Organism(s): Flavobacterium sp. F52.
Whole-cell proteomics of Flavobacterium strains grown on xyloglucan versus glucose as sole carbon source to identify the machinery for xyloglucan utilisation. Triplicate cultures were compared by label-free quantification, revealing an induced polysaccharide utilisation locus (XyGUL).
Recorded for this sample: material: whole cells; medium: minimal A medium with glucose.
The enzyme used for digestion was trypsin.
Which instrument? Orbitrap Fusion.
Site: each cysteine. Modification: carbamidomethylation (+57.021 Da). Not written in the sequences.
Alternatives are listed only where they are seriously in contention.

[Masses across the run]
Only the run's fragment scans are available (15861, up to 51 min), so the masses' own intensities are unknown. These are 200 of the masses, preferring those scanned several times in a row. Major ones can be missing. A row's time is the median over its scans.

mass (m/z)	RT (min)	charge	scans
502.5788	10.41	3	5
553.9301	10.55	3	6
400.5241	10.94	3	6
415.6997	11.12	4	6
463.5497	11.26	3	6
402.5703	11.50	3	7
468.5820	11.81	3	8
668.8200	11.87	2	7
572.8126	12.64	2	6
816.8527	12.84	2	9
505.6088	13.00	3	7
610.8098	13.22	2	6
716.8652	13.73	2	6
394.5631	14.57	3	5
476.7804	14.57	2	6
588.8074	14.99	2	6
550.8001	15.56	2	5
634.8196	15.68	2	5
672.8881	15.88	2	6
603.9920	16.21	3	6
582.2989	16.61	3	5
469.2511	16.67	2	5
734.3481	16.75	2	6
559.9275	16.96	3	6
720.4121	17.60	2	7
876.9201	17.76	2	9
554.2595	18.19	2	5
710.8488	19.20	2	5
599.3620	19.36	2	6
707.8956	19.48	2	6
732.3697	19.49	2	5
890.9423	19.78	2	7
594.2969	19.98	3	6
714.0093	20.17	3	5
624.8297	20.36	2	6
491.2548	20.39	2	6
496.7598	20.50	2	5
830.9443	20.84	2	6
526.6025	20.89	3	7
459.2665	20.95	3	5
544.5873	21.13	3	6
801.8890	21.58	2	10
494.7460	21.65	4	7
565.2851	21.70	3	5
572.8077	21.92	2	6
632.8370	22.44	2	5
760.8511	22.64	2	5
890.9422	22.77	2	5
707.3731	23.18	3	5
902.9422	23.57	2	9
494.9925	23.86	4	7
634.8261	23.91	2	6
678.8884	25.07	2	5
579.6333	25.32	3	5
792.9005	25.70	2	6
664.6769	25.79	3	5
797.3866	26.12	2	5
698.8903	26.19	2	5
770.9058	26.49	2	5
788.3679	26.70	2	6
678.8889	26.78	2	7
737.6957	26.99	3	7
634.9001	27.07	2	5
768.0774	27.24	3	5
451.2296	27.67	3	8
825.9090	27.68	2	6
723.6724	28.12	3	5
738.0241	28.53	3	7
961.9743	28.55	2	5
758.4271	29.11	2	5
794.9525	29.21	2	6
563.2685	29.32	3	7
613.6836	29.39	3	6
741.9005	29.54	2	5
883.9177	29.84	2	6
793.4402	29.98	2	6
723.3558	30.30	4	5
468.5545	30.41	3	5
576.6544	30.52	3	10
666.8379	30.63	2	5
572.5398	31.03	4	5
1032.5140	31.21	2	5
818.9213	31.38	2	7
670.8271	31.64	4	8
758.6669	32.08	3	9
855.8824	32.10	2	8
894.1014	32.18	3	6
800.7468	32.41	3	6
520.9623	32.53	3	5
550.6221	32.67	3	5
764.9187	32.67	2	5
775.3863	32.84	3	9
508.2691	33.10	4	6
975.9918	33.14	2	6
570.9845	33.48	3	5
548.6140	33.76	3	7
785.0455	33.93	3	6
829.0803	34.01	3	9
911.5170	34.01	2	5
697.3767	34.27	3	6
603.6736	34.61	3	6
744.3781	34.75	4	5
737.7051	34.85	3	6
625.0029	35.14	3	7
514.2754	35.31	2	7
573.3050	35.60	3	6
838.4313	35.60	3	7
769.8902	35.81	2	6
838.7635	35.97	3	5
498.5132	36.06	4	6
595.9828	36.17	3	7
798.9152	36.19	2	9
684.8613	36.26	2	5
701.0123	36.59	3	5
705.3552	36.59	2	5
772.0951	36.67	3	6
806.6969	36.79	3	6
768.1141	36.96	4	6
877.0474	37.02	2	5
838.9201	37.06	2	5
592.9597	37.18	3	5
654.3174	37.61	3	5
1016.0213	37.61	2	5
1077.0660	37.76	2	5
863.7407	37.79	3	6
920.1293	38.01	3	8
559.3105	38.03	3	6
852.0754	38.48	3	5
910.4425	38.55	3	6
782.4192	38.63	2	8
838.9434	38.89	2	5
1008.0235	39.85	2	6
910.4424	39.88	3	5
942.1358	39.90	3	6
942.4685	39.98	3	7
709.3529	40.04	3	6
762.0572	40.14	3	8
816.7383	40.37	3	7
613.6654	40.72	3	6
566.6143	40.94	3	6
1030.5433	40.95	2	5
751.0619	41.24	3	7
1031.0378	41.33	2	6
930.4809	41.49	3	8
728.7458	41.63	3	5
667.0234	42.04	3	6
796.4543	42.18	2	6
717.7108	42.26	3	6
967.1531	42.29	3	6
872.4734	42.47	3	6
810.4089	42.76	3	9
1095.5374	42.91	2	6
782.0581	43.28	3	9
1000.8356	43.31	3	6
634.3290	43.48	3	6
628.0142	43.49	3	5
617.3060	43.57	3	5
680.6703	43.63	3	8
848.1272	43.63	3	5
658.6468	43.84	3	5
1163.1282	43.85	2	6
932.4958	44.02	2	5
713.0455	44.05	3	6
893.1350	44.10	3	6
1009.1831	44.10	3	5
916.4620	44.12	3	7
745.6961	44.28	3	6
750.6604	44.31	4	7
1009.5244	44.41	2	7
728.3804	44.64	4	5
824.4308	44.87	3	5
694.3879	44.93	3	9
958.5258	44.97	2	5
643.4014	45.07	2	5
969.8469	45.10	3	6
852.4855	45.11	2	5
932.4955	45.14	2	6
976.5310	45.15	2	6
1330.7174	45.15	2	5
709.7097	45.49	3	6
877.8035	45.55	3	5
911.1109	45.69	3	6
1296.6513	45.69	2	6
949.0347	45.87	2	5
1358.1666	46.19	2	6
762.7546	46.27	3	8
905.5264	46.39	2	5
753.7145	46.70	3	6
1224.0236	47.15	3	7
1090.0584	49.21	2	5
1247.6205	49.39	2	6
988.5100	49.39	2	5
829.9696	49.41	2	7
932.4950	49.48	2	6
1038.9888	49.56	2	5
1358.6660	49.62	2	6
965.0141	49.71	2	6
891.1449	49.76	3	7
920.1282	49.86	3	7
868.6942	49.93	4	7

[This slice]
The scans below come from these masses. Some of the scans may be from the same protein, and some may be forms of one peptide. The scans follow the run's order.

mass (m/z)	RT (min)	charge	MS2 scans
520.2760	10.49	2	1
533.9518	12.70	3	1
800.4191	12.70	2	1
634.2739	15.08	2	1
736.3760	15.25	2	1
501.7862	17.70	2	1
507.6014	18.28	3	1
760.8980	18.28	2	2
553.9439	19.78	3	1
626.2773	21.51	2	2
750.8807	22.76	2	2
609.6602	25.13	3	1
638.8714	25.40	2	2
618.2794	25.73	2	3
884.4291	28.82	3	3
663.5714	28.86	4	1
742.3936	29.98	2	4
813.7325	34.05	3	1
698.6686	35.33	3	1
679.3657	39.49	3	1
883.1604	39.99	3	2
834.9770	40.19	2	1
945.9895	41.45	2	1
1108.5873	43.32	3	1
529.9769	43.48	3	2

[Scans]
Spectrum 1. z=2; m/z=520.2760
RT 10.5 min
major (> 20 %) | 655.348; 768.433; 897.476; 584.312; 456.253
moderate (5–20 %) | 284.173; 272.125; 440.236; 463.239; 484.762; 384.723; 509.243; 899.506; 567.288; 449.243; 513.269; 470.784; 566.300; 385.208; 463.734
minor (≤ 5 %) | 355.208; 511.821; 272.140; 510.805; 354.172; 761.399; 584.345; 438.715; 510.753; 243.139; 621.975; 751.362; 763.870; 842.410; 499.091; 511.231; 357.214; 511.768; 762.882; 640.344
Fragment ions: 284.173 [y2 +HK], 355.208 [y3 +A], 655.348 [y6 +AQT], 768.433 [y7 +I], 384.723 [y7 2+], 897.476 [y8 +E], 449.243 [y8 2+], 484.762 [y9 2+ +A], 272.125 [b3 +AAE], 385.208 [b4 +I], 456.253 [b5 +A], 584.312 [b6 +Q], 440.236 [y8-H2O 2+], 566.300 [b6-H2O], 567.288 [b6-NH3], 438.715 [b9-NH3 2+], 357.214 [a4], 511.768 [p-NH3 2+]
Peptide call: AAEIAQTAHK, 0.99
Source protein: Fumarate hydratase class II (fumC, A0A444W4V6, Flavobacterium anhuiense)

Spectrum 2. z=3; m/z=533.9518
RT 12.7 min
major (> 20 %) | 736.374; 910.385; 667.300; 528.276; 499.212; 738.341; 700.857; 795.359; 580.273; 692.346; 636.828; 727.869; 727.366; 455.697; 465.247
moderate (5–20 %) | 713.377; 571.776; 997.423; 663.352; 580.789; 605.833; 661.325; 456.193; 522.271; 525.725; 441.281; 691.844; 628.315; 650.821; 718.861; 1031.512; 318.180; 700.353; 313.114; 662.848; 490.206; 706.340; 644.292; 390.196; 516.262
Fragment ions: 390.196 [y3 +NEK], 661.325 [y5 +RD], 1031.512 [y8 +QEI], 516.262 [y8 2+], 636.828 [y10 2+ +IQ], 700.857 [y11 2+ +Q], 736.374 [y12 2+ +A], 441.281 [b4], 605.833 [b10 2+], 662.848 [b11 2+ +N], 727.366 [b12 2+ +E], 644.292 [y5-NH3], 571.776 [y9-NH3 2+], 628.315 [y10-NH3 2+], 691.844 [y11-H2O 2+], 692.346 [y11-NH3 2+], 727.869 [y12-NH3 2+], 718.861 [b12-NH3 2+], 528.276 [p-NH3 3+]
Peptide call: KAQIQQEIRDNEK, 0.99
Source protein: Murein hydrolase activator EnvC (envC, A0AAC9CZG3, Flavobacterium anhuiense)

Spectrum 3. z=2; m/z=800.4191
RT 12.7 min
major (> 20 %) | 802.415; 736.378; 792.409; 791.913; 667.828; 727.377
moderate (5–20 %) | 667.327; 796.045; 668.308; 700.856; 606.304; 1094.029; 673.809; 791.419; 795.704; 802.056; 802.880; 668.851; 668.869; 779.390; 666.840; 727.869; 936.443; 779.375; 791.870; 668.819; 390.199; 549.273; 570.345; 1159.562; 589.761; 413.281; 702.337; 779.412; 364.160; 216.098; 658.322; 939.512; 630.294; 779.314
The same neutral mass as scan 2, in a different charge state and at about the same time. The peaks in common include scan 2's b12 2+, y3, y11 2+ and y12 2+.
Fragment ions: 390.199 [y3 +NEK], 1159.562 [y9], 700.856 [y11 2+ +QI], 736.378 [y12 2+ +A], 939.512 [b8], 727.377 [b12 2+], 727.869 [y12-NH3 2+], 791.419 [p-H2O 2+], 791.913 [p-NH3 2+], 792.409 [p-NH3 2+ 13C]
Peptide call: KAQIQQEIRDNEK, 0.98
Source protein: Murein hydrolase activator EnvC (envC, A0AAC9CZG3, Flavobacterium anhuiense)

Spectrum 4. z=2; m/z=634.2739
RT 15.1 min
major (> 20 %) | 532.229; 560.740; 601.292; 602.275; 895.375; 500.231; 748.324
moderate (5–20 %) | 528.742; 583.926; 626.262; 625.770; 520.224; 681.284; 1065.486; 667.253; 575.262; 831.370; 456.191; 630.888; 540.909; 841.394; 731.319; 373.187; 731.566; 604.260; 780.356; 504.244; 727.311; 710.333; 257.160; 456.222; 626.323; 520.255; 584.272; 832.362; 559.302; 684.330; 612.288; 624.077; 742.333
Fragment ions: 504.244 [y5], 601.292 [y6 +P], 748.324 [y7 +M[Oxidation]], 895.375 [y8 +M[Oxidation]], 532.229 [y10 2+ +PA], 560.740 [y11 2+ +G], 373.187 [b4], 520.224 [b5 +M[Oxidation]], 667.253 [b6 +M[Oxidation]], 257.160 [y2-H2O], 584.272 [y6-NH3], 684.330 [y7-CH4SO], 831.370 [y8-CH4SO], 500.231 [y10-CH4SO 2+], 528.742 [y11-CH4SO 2+], 456.222 [b5-CH4SO], 602.275 [p-CH4SO 2+], 625.770 [p-NH3 2+]
Peptide call: FGPAM[Oxidation]M[Oxidation]PGGDQK, 0.99
Source protein: 6-phosphogluconate dehydrogenase, decarboxylating (gndA, A0AAC9GK90, Flavobacterium anhuiense)

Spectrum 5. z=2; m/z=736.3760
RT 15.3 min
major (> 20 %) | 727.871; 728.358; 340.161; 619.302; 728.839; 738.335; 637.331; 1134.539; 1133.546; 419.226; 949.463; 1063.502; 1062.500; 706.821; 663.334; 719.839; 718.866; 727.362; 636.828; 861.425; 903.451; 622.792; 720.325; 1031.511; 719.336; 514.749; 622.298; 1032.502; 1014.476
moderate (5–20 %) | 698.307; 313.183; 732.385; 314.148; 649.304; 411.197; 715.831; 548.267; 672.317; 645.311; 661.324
Compared with scan 2, this peptide measures about 128.10 Da lighter. Shared peaks include that scan's y5, y8 and y10 2+. Shifted by that mass: that scan's b4 to 313.183 (b3 here).
Fragment ions: 661.324 [y5], 903.451 [y7 +EI], 1031.511 [y8 +Q], 636.828 [y10 2+ +IQ], 313.183 [b3 +AQI], 1014.476 [y8-NH3], 727.362 [p-H2O 2+], 727.871 [p-NH3 2+]
Peptide call: AQIQQEIRDNEK, 0.99
Source protein: Murein hydrolase activator EnvC (envC, A0AAC9CZG3, Flavobacterium anhuiense)

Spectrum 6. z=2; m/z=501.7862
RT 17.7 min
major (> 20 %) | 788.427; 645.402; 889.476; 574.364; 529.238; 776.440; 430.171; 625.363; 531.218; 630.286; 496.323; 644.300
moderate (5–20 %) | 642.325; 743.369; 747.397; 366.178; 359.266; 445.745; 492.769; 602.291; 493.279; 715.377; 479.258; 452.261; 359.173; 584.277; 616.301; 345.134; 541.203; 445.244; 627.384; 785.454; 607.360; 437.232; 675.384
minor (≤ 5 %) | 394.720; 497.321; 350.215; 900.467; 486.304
Fragment ions: 359.266 [y3 +VIK], 496.323 [y4 +H], 625.363 [y5 +E], 788.427 [y6 +Y], 394.720 [y6 2+], 889.476 [y7 +T], 445.244 [y7 2+], 644.300 [b5], 743.369 [b6 +V], 607.360 [y5-H2O], 715.377 [a6], 493.279 [p-NH3 2+], 350.215 [int(HVI)], 366.178 [int(EHV)], 430.171 [int(YEH)], 479.258 [int(EHVI)], 529.238 [int(YEHV)], 531.218 [int(TYEH)]
Peptide call: LTYEHVIK, 0.90
Source protein: Gliding motility lipoprotein GldD (BB050_01081, A0AAC9CXZ4, Flavobacterium anhuiense)

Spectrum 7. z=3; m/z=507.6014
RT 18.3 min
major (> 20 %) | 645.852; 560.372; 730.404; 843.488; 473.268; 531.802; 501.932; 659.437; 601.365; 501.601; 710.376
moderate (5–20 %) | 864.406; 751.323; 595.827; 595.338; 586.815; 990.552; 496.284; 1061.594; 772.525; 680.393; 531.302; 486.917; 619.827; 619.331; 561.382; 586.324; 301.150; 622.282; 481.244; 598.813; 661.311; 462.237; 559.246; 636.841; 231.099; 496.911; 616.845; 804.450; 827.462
Fragment ions: 473.268 [y4], 601.365 [y5 +K], 730.404 [y6 +E], 843.488 [y7 +L], 990.552 [y8 +F], 1061.594 [y9 +A], 531.302 [y9 2+], 595.338 [y10 2+ +Q], 645.852 [y11 2+ +T], 710.376 [y12 2+ +E], 231.099 [b2 +TE], 586.324 [y10-H2O 2+], 586.815 [y10-NH3 2+], 636.841 [y11-H2O 2+], 501.601 [p-H2O 3+], 501.932 [p-NH3 3+], 301.150 [int(TQA)]
Peptide call: TETQAFLEKPTQK, 0.99
Source protein: Gamma-glutamyl phosphate reductase (proA, A0ABY0LRG6, Flavobacterium anhuiense)

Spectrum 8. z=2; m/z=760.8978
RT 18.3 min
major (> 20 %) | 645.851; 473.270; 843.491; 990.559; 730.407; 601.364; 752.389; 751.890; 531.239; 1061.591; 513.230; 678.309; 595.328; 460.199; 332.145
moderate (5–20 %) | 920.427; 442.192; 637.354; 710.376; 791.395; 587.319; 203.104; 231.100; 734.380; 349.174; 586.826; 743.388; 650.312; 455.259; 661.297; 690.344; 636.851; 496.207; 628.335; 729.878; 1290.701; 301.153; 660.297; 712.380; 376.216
The same neutral mass as scan 7, at another charge and at about the same time. Recurring here: that scan's y5, y6, y7, y8, y9, y10 2+, y11 2+ and y12 2+.
Fragment ions: 376.216 [y3 +TQK], 473.270 [y4 +P], 601.364 [y5 +K], 730.407 [y6 +E], 843.491 [y7 +L], 990.559 [y8 +F], 1061.591 [y9 +A], 595.328 [y10 2+ +Q], 1290.701 [y11 +T], 645.851 [y11 2+], 710.376 [y12 2+ +E], 231.100 [b2 +TE], 332.145 [b3 +T], 460.199 [b4 +Q], 531.239 [b5 +A], 678.309 [b6 +F], 791.395 [b7 +L], 920.427 [b8 +E], 455.259 [y4-H2O], 586.826 [y10-NH3 2+], 636.851 [y11-H2O 2+], 442.192 [b4-H2O], 513.230 [b5-H2O], 660.297 [b6-H2O], 203.104 [a2], 650.312 [a6], 751.890 [p-H2O 2+], 752.389 [p-NH3 2+]
Peptide call: TETQAFLEKPTQK, 0.99
Source protein: Gamma-glutamyl phosphate reductase (proA, A0ABY0LRG6, Flavobacterium anhuiense)

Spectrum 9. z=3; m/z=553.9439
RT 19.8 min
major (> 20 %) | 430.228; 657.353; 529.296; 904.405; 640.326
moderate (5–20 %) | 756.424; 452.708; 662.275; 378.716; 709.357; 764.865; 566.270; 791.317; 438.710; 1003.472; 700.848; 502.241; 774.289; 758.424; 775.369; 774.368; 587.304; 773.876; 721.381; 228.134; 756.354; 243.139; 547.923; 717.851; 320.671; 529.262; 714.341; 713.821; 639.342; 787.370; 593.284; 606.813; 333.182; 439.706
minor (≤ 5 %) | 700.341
Fragment ions: 333.182 [y3 +ADK], 430.228 [y4 +P], 529.296 [y5 +V], 657.353 [y6 +Q], 756.424 [y7 +V], 378.716 [y7 2+], 709.357 [y13 2+], 773.876 [y14 2+ +E], 587.304 [b5], 775.369 [b7 +MG], 904.405 [b8 +E], 452.708 [b8 2+], 1003.472 [b9 +V], 502.241 [b9 2+], 566.270 [b10 2+ +Q], 639.342 [y6-H2O], 640.326 [y6-NH3], 320.671 [y6-NH3 2+], 700.848 [y13-NH3 2+], 764.865 [y14-H2O 2+], 700.341 [b6-H2O], 228.134 [int(VQ)]
Peptide call: IEKDTMGEVQVPADK, 0.99
Source protein: Fumarate hydratase class II (fumC, A0A444W4V6, Flavobacterium anhuiense)

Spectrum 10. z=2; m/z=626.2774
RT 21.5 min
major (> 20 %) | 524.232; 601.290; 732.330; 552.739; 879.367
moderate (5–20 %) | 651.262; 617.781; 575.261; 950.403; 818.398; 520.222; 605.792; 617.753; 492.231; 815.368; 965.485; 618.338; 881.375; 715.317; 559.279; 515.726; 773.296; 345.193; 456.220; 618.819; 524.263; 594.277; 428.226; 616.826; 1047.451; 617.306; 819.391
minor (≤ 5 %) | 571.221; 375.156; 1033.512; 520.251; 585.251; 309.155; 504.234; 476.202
Compared with scan 4, the neutral mass is about 15.99 Da lighter. Recurring here: that scan's b5, y5 and y6. Shifted by that mass, divided by the ion's charge: that scan's b6 to 651.262, y7 to 732.330, y8 to 879.367, y10 2+ to 524.232, y11 2+ to 552.739.
Fragment ions: 504.234 [y5], 601.290 [y6 +P], 732.330 [y7 +M], 879.367 [y8 +M[Oxidation]], 950.403 [y9 +A], 1047.451 [y10 +P], 524.232 [y10 2+], 552.739 [y11 2+ +G], 520.222 [b5], 651.262 [b6 +M], 715.317 [y7-NH3], 815.368 [y8-CH4SO], 492.231 [y10-CH4SO 2+], 515.726 [y10-NH3 2+], 456.220 [b5-CH4SO], 594.277 [p-CH4SO 2+]
Peptide call: FGPAM[Oxidation]MPGGDQK, 0.99
Source protein: 6-phosphogluconate dehydrogenase, decarboxylating (gndA, A0AAC9GK90, Flavobacterium anhuiense)

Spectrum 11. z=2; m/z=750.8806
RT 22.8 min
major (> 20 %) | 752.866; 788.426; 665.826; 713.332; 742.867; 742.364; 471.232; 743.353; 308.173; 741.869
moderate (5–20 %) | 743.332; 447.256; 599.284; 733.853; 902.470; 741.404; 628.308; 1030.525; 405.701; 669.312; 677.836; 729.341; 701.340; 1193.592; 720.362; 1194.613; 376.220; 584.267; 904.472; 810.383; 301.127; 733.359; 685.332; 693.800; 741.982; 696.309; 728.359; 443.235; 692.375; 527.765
Fragment ions: 376.220 [y3 +QTK], 447.256 [y4 +A], 788.426 [y7 +PPF], 902.470 [y8 +N], 1030.525 [y9 +Q], 1193.592 [y10 +Y], 665.826 [y11 2+ +H], 308.173 [b3 +GLH], 471.232 [b4 +Y], 599.284 [b5 +Q], 713.332 [b6 +N], 810.383 [b7 +P], 405.701 [b7 2+], 527.765 [b9 2+ +PF], 677.836 [b12 2+ +AQT], 443.235 [y8-NH3 2+], 696.309 [b6-NH3], 669.312 [b12-NH3 2+], 741.869 [p-H2O 2+], 742.364 [p-NH3 2+], 301.127 [int(HY)], 742.867 [p-NH3 2+ 13C]
Peptide call: GLHYQNPPFAQTK, 0.99
Source protein: dTDP-4-dehydrorhamnose 3,5-epimerase (SAMN02927916_3632, A0ABY0M385, Flavobacterium anhuiense)

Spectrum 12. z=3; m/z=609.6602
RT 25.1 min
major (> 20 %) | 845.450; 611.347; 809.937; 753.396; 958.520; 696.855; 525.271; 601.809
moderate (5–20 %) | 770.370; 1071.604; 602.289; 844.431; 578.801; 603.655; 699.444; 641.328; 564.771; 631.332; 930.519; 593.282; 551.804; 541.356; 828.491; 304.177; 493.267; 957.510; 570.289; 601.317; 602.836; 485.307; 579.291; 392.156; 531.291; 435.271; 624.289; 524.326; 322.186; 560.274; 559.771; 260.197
Fragment ions: 541.356 [y4], 531.291 [y9 2+], 631.332 [y11 2+ +AE], 696.855 [y12 2+ +M], 753.396 [y13 2+ +L], 809.937 [y14 2+ +L], 845.450 [y15 2+ +A], 322.186 [b3 +HAL], 435.271 [b4 +L], 524.326 [y4-NH3], 304.177 [b3-H2O], 603.655 [p-H2O 3+]
Peptide call: HALLMAEAGYTQPIRR, 0.90
Source protein: 3-hydroxyacyl-CoA dehydrogenase (NU08_0372, A0A444W4Y8, Flavobacterium anhuiense)

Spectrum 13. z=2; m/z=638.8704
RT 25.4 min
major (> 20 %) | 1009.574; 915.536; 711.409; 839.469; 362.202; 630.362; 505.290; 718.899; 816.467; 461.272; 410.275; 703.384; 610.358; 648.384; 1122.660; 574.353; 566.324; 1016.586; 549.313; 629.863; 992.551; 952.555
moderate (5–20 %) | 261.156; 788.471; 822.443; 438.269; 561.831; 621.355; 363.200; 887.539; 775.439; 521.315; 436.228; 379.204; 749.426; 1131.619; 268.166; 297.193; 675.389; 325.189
Fragment ions: 261.156 [y2 +NK], 362.202 [y3 +T], 461.272 [y4 +V], 574.353 [y5 +L], 711.409 [y6 +H], 839.469 [y7 +Q], 952.555 [y8 +L], 1009.574 [y9 +G], 505.290 [y9 2+], 1122.660 [y10 +I], 561.831 [y10 2+], 610.358 [y11 2+ +P], 268.166 [b3 +GPI], 325.189 [b4 +G], 438.269 [b5 +L], 566.324 [b6 +Q], 703.384 [b7 +H], 816.467 [b8 +L], 915.536 [b9 +V], 1016.586 [b10 +T], 822.443 [y7-NH3], 992.551 [y9-NH3], 297.193 [a4], 410.275 [a5], 675.389 [a7], 788.471 [a8], 887.539 [a9], 629.863 [p-H2O 2+], 630.362 [p-NH3 2+], 379.204 [int(LQH)], 436.228 [int(GLQH)]
Peptide call: GPIGLQHLVTNK, 0.99
Source protein: Gamma-glutamyl phosphate reductase (proA, A0ABY0LRG6, Flavobacterium anhuiense)

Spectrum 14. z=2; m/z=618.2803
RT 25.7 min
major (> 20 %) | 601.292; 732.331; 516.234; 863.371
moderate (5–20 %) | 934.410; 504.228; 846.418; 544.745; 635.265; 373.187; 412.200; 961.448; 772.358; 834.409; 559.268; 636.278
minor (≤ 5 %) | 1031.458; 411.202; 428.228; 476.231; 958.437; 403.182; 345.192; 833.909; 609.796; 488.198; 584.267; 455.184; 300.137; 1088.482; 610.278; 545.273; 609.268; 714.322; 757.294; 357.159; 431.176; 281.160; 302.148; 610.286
Against scan 10, this peptide measures about 15.99 Da lighter. Shared peaks include that scan's y6. Shifted by that mass: that scan's b5 to 504.228, b6 to 635.265, y8 to 863.371, y9 to 934.410, y10 to 1031.458.
Fragment ions: 601.292 [y6], 863.371 [y8 +MM], 934.410 [y9 +A], 1031.458 [y10 +P], 516.234 [y10 2+], 1088.482 [y11 +G], 544.745 [y11 2+], 302.148 [b3 +FGP], 373.187 [b4 +A], 504.228 [b5 +M], 635.265 [b6 +M], 584.267 [y6-NH3], 345.192 [a4], 476.231 [a5], 609.268 [p-H2O 2+], 300.137 [int(PAM)], 357.159 [int(GPAM)], 431.176 [int(PAMM)], 455.184 [int(PGGDQ)]
Peptide call: FGPAMMPGGDQK, 0.99
Source protein: 6-phosphogluconate dehydrogenase, decarboxylating (gndA, A0AAC9GK90, Flavobacterium anhuiense)

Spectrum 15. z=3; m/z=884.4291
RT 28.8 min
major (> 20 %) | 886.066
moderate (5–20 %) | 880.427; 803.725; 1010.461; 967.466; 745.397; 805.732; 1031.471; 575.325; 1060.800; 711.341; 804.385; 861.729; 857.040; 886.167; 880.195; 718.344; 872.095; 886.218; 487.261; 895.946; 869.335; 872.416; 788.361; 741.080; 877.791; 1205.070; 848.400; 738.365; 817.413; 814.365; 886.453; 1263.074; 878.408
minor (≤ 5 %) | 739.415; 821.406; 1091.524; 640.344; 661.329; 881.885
Fragment ions: 661.329 [y6], 1010.461 [y8 +YW], 711.341 [y12 2+], 967.466 [y17 2+], 1205.070 [y21 2+], 718.344 [b6], 821.406 [b15 2+]
Peptide call: IEKDTMGEVQVPADKYWGAQTER, 0.60 / anything else, 0.40
Source protein: Fumarate hydratase class II (fumC, A0A444W4V6, Flavobacterium anhuiense), if the peptide is right

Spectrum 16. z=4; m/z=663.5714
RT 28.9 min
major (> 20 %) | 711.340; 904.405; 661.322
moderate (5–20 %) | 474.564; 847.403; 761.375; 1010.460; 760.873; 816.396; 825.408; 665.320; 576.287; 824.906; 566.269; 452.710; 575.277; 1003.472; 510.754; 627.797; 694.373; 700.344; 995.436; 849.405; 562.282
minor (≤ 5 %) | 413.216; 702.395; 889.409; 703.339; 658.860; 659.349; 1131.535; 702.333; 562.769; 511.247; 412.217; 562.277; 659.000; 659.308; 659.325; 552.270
Compared with scan 9, this peptide measures about 991.45 Da heavier. Shared peaks include scan 9's b8, b8 2+, b9 and b10 2+.
Fragment ions: 661.322 [y6], 847.403 [y7 +W], 1010.460 [y8 +Y], 711.340 [y12 2+], 474.564 [y12 3+], 760.873 [y13 2+ +V], 824.906 [y14 2+ +Q], 904.405 [b8], 452.710 [b8 2+], 1003.472 [b9 +V], 1131.535 [b10 +Q], 566.269 [b10 2+], 702.333 [y12-H2O 2+], 816.396 [y14-NH3 2+], 412.217 [int(PADK)], 575.277 [int(PADKY)], 761.375 [y13 2+ 13C], 825.408 [y14 2+ 13C]
Peptide call: IEKDTMGEVQVPADKYWGAQTER, 0.90
Source protein: Fumarate hydratase class II (fumC, A0A444W4V6, Flavobacterium anhuiense)

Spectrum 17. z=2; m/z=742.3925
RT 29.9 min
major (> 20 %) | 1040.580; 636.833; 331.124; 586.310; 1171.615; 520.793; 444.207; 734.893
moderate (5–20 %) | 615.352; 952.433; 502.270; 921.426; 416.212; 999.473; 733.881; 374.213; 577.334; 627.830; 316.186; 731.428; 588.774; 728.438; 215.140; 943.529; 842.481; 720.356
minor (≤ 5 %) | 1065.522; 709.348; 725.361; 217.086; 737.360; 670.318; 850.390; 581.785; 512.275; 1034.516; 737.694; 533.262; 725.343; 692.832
Fragment ions: 374.213 [y3 +AQR], 502.270 [y4 +Q], 615.352 [y5 +I], 728.438 [y6 +L], 842.481 [y7 +N], 943.529 [y8 +T], 1040.580 [y9 +P], 520.793 [y9 2+], 577.334 [y10 2+ +L], 331.124 [b3 +SEN], 444.207 [b4 +L], 512.275 [y9-NH3 2+], 416.212 [a4], 733.881 [p-NH3 2+]
Peptide call: SENLPTNLIQAQR, 0.99
Source protein: 6-phosphogluconate dehydrogenase, decarboxylating (gndA, A0AAC9GK90, Flavobacterium anhuiense)

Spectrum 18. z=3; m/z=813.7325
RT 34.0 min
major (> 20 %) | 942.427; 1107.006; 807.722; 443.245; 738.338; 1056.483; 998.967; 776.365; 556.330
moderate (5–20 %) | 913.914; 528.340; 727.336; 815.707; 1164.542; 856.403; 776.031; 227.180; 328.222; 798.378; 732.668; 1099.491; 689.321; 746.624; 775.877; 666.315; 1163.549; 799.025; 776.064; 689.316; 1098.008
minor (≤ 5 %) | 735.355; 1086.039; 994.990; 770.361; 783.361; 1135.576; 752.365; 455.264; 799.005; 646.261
Fragment ions: 689.321 [y5], 776.365 [y6 +S], 735.355 [y12 2+], 856.403 [y14 2+ +NQ], 913.914 [y15 2+ +D], 942.427 [y16 2+ +G], 998.967 [y17 2+ +I], 1056.483 [y18 2+ +D], 1107.006 [y19 2+ +T], 738.338 [y19 3+], 1163.549 [y20 2+ +L], 776.031 [y20 3+], 328.222 [b3 +ILT], 443.245 [b4 +D], 556.330 [b5 +I], 775.877 [b14 2+], 1098.008 [y19-H2O 2+], 528.340 [a5], 807.722 [p-H2O 3+]
Peptide call: ILTDIGDNQSIENHLSTYSYR, 0.99
Source protein: DNA mismatch repair protein MutS domain-containing protein (NU08_2183, A0A444VYD3, Flavobacterium anhuiense)

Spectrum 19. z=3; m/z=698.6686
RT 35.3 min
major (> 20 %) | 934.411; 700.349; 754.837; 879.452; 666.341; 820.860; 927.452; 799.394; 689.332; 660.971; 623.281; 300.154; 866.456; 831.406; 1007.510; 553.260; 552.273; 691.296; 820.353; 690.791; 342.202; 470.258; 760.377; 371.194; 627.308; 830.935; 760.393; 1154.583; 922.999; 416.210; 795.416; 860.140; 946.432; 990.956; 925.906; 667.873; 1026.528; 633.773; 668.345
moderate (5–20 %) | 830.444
Fragment ions: 552.273 [y4], 689.332 [y5 +H], 760.377 [y6 +A], 831.406 [y7 +A], 416.210 [y7 2+], 946.432 [y8 +D], 690.791 [y12 2+], 754.837 [y13 2+ +K], 820.353 [y14 2+ +M], 934.411 [y16 2+ +DL], 623.281 [y16 3+], 990.956 [y17 2+ +I], 660.971 [y17 3+], 342.202 [b3 +IID], 925.906 [y16-NH3 2+], 927.452 [b8-NH3], 820.860 [b15-NH3 2+], 691.296 [y12 2+ 13C]
Peptide call: IIDLMKDDGFDAAHDYVR, 0.99
Source protein: Iron-sulfur cluster assembly accessory protein (NU08_0782, A0A444W2U7, Flavobacterium anhuiense)

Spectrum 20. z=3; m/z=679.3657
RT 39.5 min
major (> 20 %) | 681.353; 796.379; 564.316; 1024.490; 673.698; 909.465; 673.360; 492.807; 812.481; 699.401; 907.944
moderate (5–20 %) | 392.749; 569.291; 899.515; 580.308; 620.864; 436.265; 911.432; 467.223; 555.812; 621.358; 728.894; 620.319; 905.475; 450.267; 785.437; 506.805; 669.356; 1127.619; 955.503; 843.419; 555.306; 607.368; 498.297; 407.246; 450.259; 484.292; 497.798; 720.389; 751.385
Fragment ions: 467.223 [y3 +EYR], 580.308 [y4 +L], 681.353 [y5 +T], 796.379 [y6 +D], 909.465 [y7 +L], 1024.490 [y8 +D], 569.291 [y9 2+ +L], 699.401 [b6], 812.481 [b7 +L], 899.515 [b8 +S], 506.805 [b9 2+ +L], 1127.619 [b10 +D], 564.316 [b10 2+], 620.864 [b11 2+ +L], 728.894 [b13 2+ +DT], 785.437 [b14 2+ +L], 497.798 [b9-H2O 2+], 555.306 [b10-H2O 2+], 673.360 [p-H2O 3+], 498.297 [b9-H2O 2+ 13C], 673.698 [p-H2O 3+ 13C]
Peptide call: KVDKDILSLDLDTLEYR, 0.99
Source protein: 3-hydroxyacyl-CoA dehydrogenase (NU08_0372, A0A444W4Y8, Flavobacterium anhuiense)

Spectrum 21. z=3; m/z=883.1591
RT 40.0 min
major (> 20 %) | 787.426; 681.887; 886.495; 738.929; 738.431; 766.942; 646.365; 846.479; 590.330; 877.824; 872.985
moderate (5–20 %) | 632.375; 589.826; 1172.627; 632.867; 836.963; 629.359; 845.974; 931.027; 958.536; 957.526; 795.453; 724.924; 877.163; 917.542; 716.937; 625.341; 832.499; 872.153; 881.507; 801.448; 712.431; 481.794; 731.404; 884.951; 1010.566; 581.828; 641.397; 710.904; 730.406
Fragment ions: 629.359 [y6], 730.406 [y7 +T], 787.426 [y8 +G], 886.495 [y9 +V], 957.526 [y10 +A], 1172.627 [y13 +GGT], 641.397 [b6], 712.431 [b7 +A], 481.794 [b9 2+ +HL], 589.826 [b11 2+ +SE], 646.365 [b12 2+ +I], 681.887 [b13 2+ +A], 738.431 [b14 2+ +L], 766.942 [b15 2+ +G], 795.453 [b16 2+ +G], 845.974 [b17 2+ +T], 931.027 [b19 2+ +AV], 836.963 [b17-H2O 2+], 872.985 [b18-NH3 2+], 877.163 [p-H2O 3+], 590.330 [b11 2+ 13C], 738.929 [b14 2+ 13C], 958.536 [y10 13C]
Peptide call: ALKNTLAHLSEIALGGTAVGTGLNTPK, 0.99
Source protein: Fumarate hydratase class II (fumC, A0A444W4V6, Flavobacterium anhuiense)

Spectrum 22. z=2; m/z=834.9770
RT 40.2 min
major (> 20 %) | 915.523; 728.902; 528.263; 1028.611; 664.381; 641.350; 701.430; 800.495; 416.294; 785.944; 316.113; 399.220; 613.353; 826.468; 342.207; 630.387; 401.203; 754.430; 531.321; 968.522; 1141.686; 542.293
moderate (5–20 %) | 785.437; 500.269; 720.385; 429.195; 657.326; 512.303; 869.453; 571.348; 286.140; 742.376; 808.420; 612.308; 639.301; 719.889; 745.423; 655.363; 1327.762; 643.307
Fragment ions: 416.294 [y3 +LRK], 531.321 [y4 +D], 630.387 [y5 +V], 701.430 [y6 +A], 800.495 [y7 +V], 915.523 [y8 +D], 1028.611 [y9 +I], 1141.686 [y10 +I], 571.348 [y10 2+], 1327.762 [y12 +GE], 664.381 [y12 2+], 728.902 [y13 2+ +E], 785.437 [y14 2+ +L], 342.207 [b3 +VLE], 399.220 [b4 +G], 528.263 [b5 +E], 641.350 [b6 +I], 754.430 [b7 +I], 869.453 [b8 +D], 968.522 [b9 +V], 613.353 [y5-NH3], 655.363 [y12-H2O 2+], 719.889 [y13-H2O 2+], 720.385 [y13-NH3 2+], 500.269 [a5], 826.468 [p-NH3 2+], 286.140 [int(DVA)], 316.113 [int(EGE)], 429.195 [int(LEGE)], 785.944 [y14 2+ 13C]
Peptide call: VLEGEIIDVAVDLRK, 0.99
Source protein: dTDP-4-dehydrorhamnose 3,5-epimerase (SAMN02927916_3632, A0ABY0M385, Flavobacterium anhuiense)

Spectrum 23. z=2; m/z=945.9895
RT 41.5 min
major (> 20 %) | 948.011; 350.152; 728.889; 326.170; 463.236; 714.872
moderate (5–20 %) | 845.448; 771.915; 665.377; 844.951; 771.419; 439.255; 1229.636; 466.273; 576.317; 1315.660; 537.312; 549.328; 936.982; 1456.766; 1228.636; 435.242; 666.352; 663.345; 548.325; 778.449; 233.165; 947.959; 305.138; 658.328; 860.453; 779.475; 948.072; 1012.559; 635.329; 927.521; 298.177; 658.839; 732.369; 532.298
Fragment ions: 466.273 [y3 +YKR], 537.312 [y4 +A], 665.377 [y5 +Q], 778.449 [y6 +L], 1012.559 [y8 +SF], 1228.636 [y10 +SE], 1315.660 [y11 +S], 658.328 [y11 2+], 714.872 [y12 2+ +L], 771.419 [y13 2+ +I], 844.951 [y14 2+ +F], 350.152 [b3 +AMF], 463.236 [b4 +I], 576.317 [b5 +L], 663.345 [b6 +S], 732.369 [b7-H2O], 435.242 [a4], 548.325 [a5], 936.982 [p-H2O 2+], 771.915 [y13 2+ 13C], 845.448 [y14 2+ 13C], 1229.636 [y10 13C]
Peptide call: AMFILSSESFLQAYKR, 0.99
Source protein: Murein hydrolase activator EnvC (envC, A0AAC9CZG3, Flavobacterium anhuiense)

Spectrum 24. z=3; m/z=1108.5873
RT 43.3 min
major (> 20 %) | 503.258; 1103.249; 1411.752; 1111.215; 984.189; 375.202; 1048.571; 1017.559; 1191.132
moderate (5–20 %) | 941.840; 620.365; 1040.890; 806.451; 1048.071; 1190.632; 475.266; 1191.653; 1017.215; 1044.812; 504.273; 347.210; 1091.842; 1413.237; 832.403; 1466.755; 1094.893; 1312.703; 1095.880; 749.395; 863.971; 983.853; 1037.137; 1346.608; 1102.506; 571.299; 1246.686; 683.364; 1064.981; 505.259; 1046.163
Fragment ions: nothing assigned
Peptide call: unassigned

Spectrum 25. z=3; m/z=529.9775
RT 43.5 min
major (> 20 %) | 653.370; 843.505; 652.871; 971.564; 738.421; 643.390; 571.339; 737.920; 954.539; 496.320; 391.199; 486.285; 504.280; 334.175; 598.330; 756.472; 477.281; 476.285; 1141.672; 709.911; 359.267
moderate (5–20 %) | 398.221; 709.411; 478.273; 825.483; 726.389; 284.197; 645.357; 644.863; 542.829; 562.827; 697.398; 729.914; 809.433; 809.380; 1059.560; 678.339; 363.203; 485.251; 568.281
Fragment ions: 359.267 [y3 +LVK], 496.320 [y4 +H], 643.390 [y5 +F], 756.472 [y6 +L], 843.505 [y7 +S], 971.564 [y8 +Q], 486.285 [y8 2+], 542.829 [y9 2+ +I], 1141.672 [y10 +G], 571.339 [y10 2+], 652.871 [y11 2+ +Y], 709.411 [y12 2+ +I], 737.920 [y13 2+ +G], 284.197 [b3 +IGI], 504.280 [b5 +YG], 954.539 [y8-NH3], 477.281 [y8-H2O 2+], 562.827 [y10-NH3 2+], 476.285 [a5], 334.175 [int(GIY)], 391.199 [int(GIYG)], 485.251 [int(SLFH)], 653.370 [y11 2+ 13C], 709.911 [y12 2+ 13C], 738.421 [y13 2+ 13C]
Peptide call: IGIYGIQSLFHLVK, 0.99
Source protein: 3-hydroxyacyl-CoA dehydrogenase (NU08_0372, A0A444W4Y8, Flavobacterium anhuiense)

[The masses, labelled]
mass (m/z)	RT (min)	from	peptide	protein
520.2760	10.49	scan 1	AAEIAQTAHK	fumC
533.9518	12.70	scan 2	KAQIQQEIRDNEK	envC
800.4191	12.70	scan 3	KAQIQQEIRDNEK	envC
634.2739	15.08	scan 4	FGPAM[Oxidation]M[Oxidation]PGGDQK	gndA
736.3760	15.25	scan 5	AQIQQEIRDNEK	envC
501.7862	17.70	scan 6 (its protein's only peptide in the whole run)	LTYEHVIK	Gliding motility lipoprotein GldD (A0AAC9CXZ4) (rests on one peptide)
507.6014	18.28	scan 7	TETQAFLEKPTQK	proA
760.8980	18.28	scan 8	TETQAFLEKPTQK	proA
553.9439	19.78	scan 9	IEKDTMGEVQVPADK	fumC
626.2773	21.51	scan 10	FGPAM[Oxidation]MPGGDQK	gndA
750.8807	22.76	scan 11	GLHYQNPPFAQTK	dTDP-4-dehydrorhamnose 3,5-epimerase (A0ABY0M385)
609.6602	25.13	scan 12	HALLMAEAGYTQPIRR	3-hydroxyacyl-CoA dehydrogenase (A0A444W4Y8)
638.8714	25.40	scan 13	GPIGLQHLVTNK	proA
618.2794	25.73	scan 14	FGPAMMPGGDQK	gndA
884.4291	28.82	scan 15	IEKDTMGEVQVPADKYWGAQTER (uncertain)	fumC, if the peptide is right
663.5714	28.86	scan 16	IEKDTMGEVQVPADKYWGAQTER	fumC
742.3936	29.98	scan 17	SENLPTNLIQAQR	gndA
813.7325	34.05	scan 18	ILTDIGDNQSIENHLSTYSYR	DNA mismatch repair protein MutS domain-containing protein (A0A444VYD3)
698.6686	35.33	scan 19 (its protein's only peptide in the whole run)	IIDLMKDDGFDAAHDYVR	Iron-sulfur cluster assembly accessory protein (A0A444W2U7) (rests on one peptide)
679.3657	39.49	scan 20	KVDKDILSLDLDTLEYR	3-hydroxyacyl-CoA dehydrogenase (A0A444W4Y8)
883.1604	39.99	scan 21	ALKNTLAHLSEIALGGTAVGTGLNTPK	fumC
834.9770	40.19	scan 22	VLEGEIIDVAVDLRK	dTDP-4-dehydrorhamnose 3,5-epimerase (A0ABY0M385)
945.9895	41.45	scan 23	AMFILSSESFLQAYKR	envC
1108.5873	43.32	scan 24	not assigned	-
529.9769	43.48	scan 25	IGIYGIQSLFHLVK	3-hydroxyacyl-CoA dehydrogenase (A0A444W4Y8)

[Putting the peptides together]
- Scans 1, 9, 16 and 21: 4 peptides of Fumarate hydratase class II (fumC, A0A444W4V6, Flavobacterium anhuiense). These scans cover residues 5-27, 215-241 and 422-431 of its 461 residues. Scan 15 may belong here too.
- Scans 2, 3, 5 and 23: 3 peptides of Murein hydrolase activator EnvC (envC, A0AAC9CZG3, Flavobacterium anhuiense). These scans cover residues 31-43 and 125-140 of its 417 residues.
- Scans 4, 10, 14 and 17: 2 peptides of 6-phosphogluconate dehydrogenase, decarboxylating (gndA, A0AAC9GK90, Flavobacterium anhuiense). These scans cover residues 137-148 and 434-446 of its 469 residues.
- Scans 7, 8 and 13: 2 peptides of Gamma-glutamyl phosphate reductase (proA, A0ABY0LRG6, Flavobacterium anhuiense). These scans cover residues 164-176 and 376-387 of its 397 residues.
- Scans 11 and 22: 2 peptides of dTDP-4-dehydrorhamnose 3,5-epimerase (SAMN02927916_3632, A0ABY0M385, Flavobacterium anhuiense). These scans cover residues 59-71 and 75-89 of its 182 residues.
- Scans 12, 20 and 25: 3 peptides of 3-hydroxyacyl-CoA dehydrogenase (NU08_0372, A0A444W4Y8, Flavobacterium anhuiense). These scans cover residues 213-226, 308-324 and 690-705 of its 796 residues.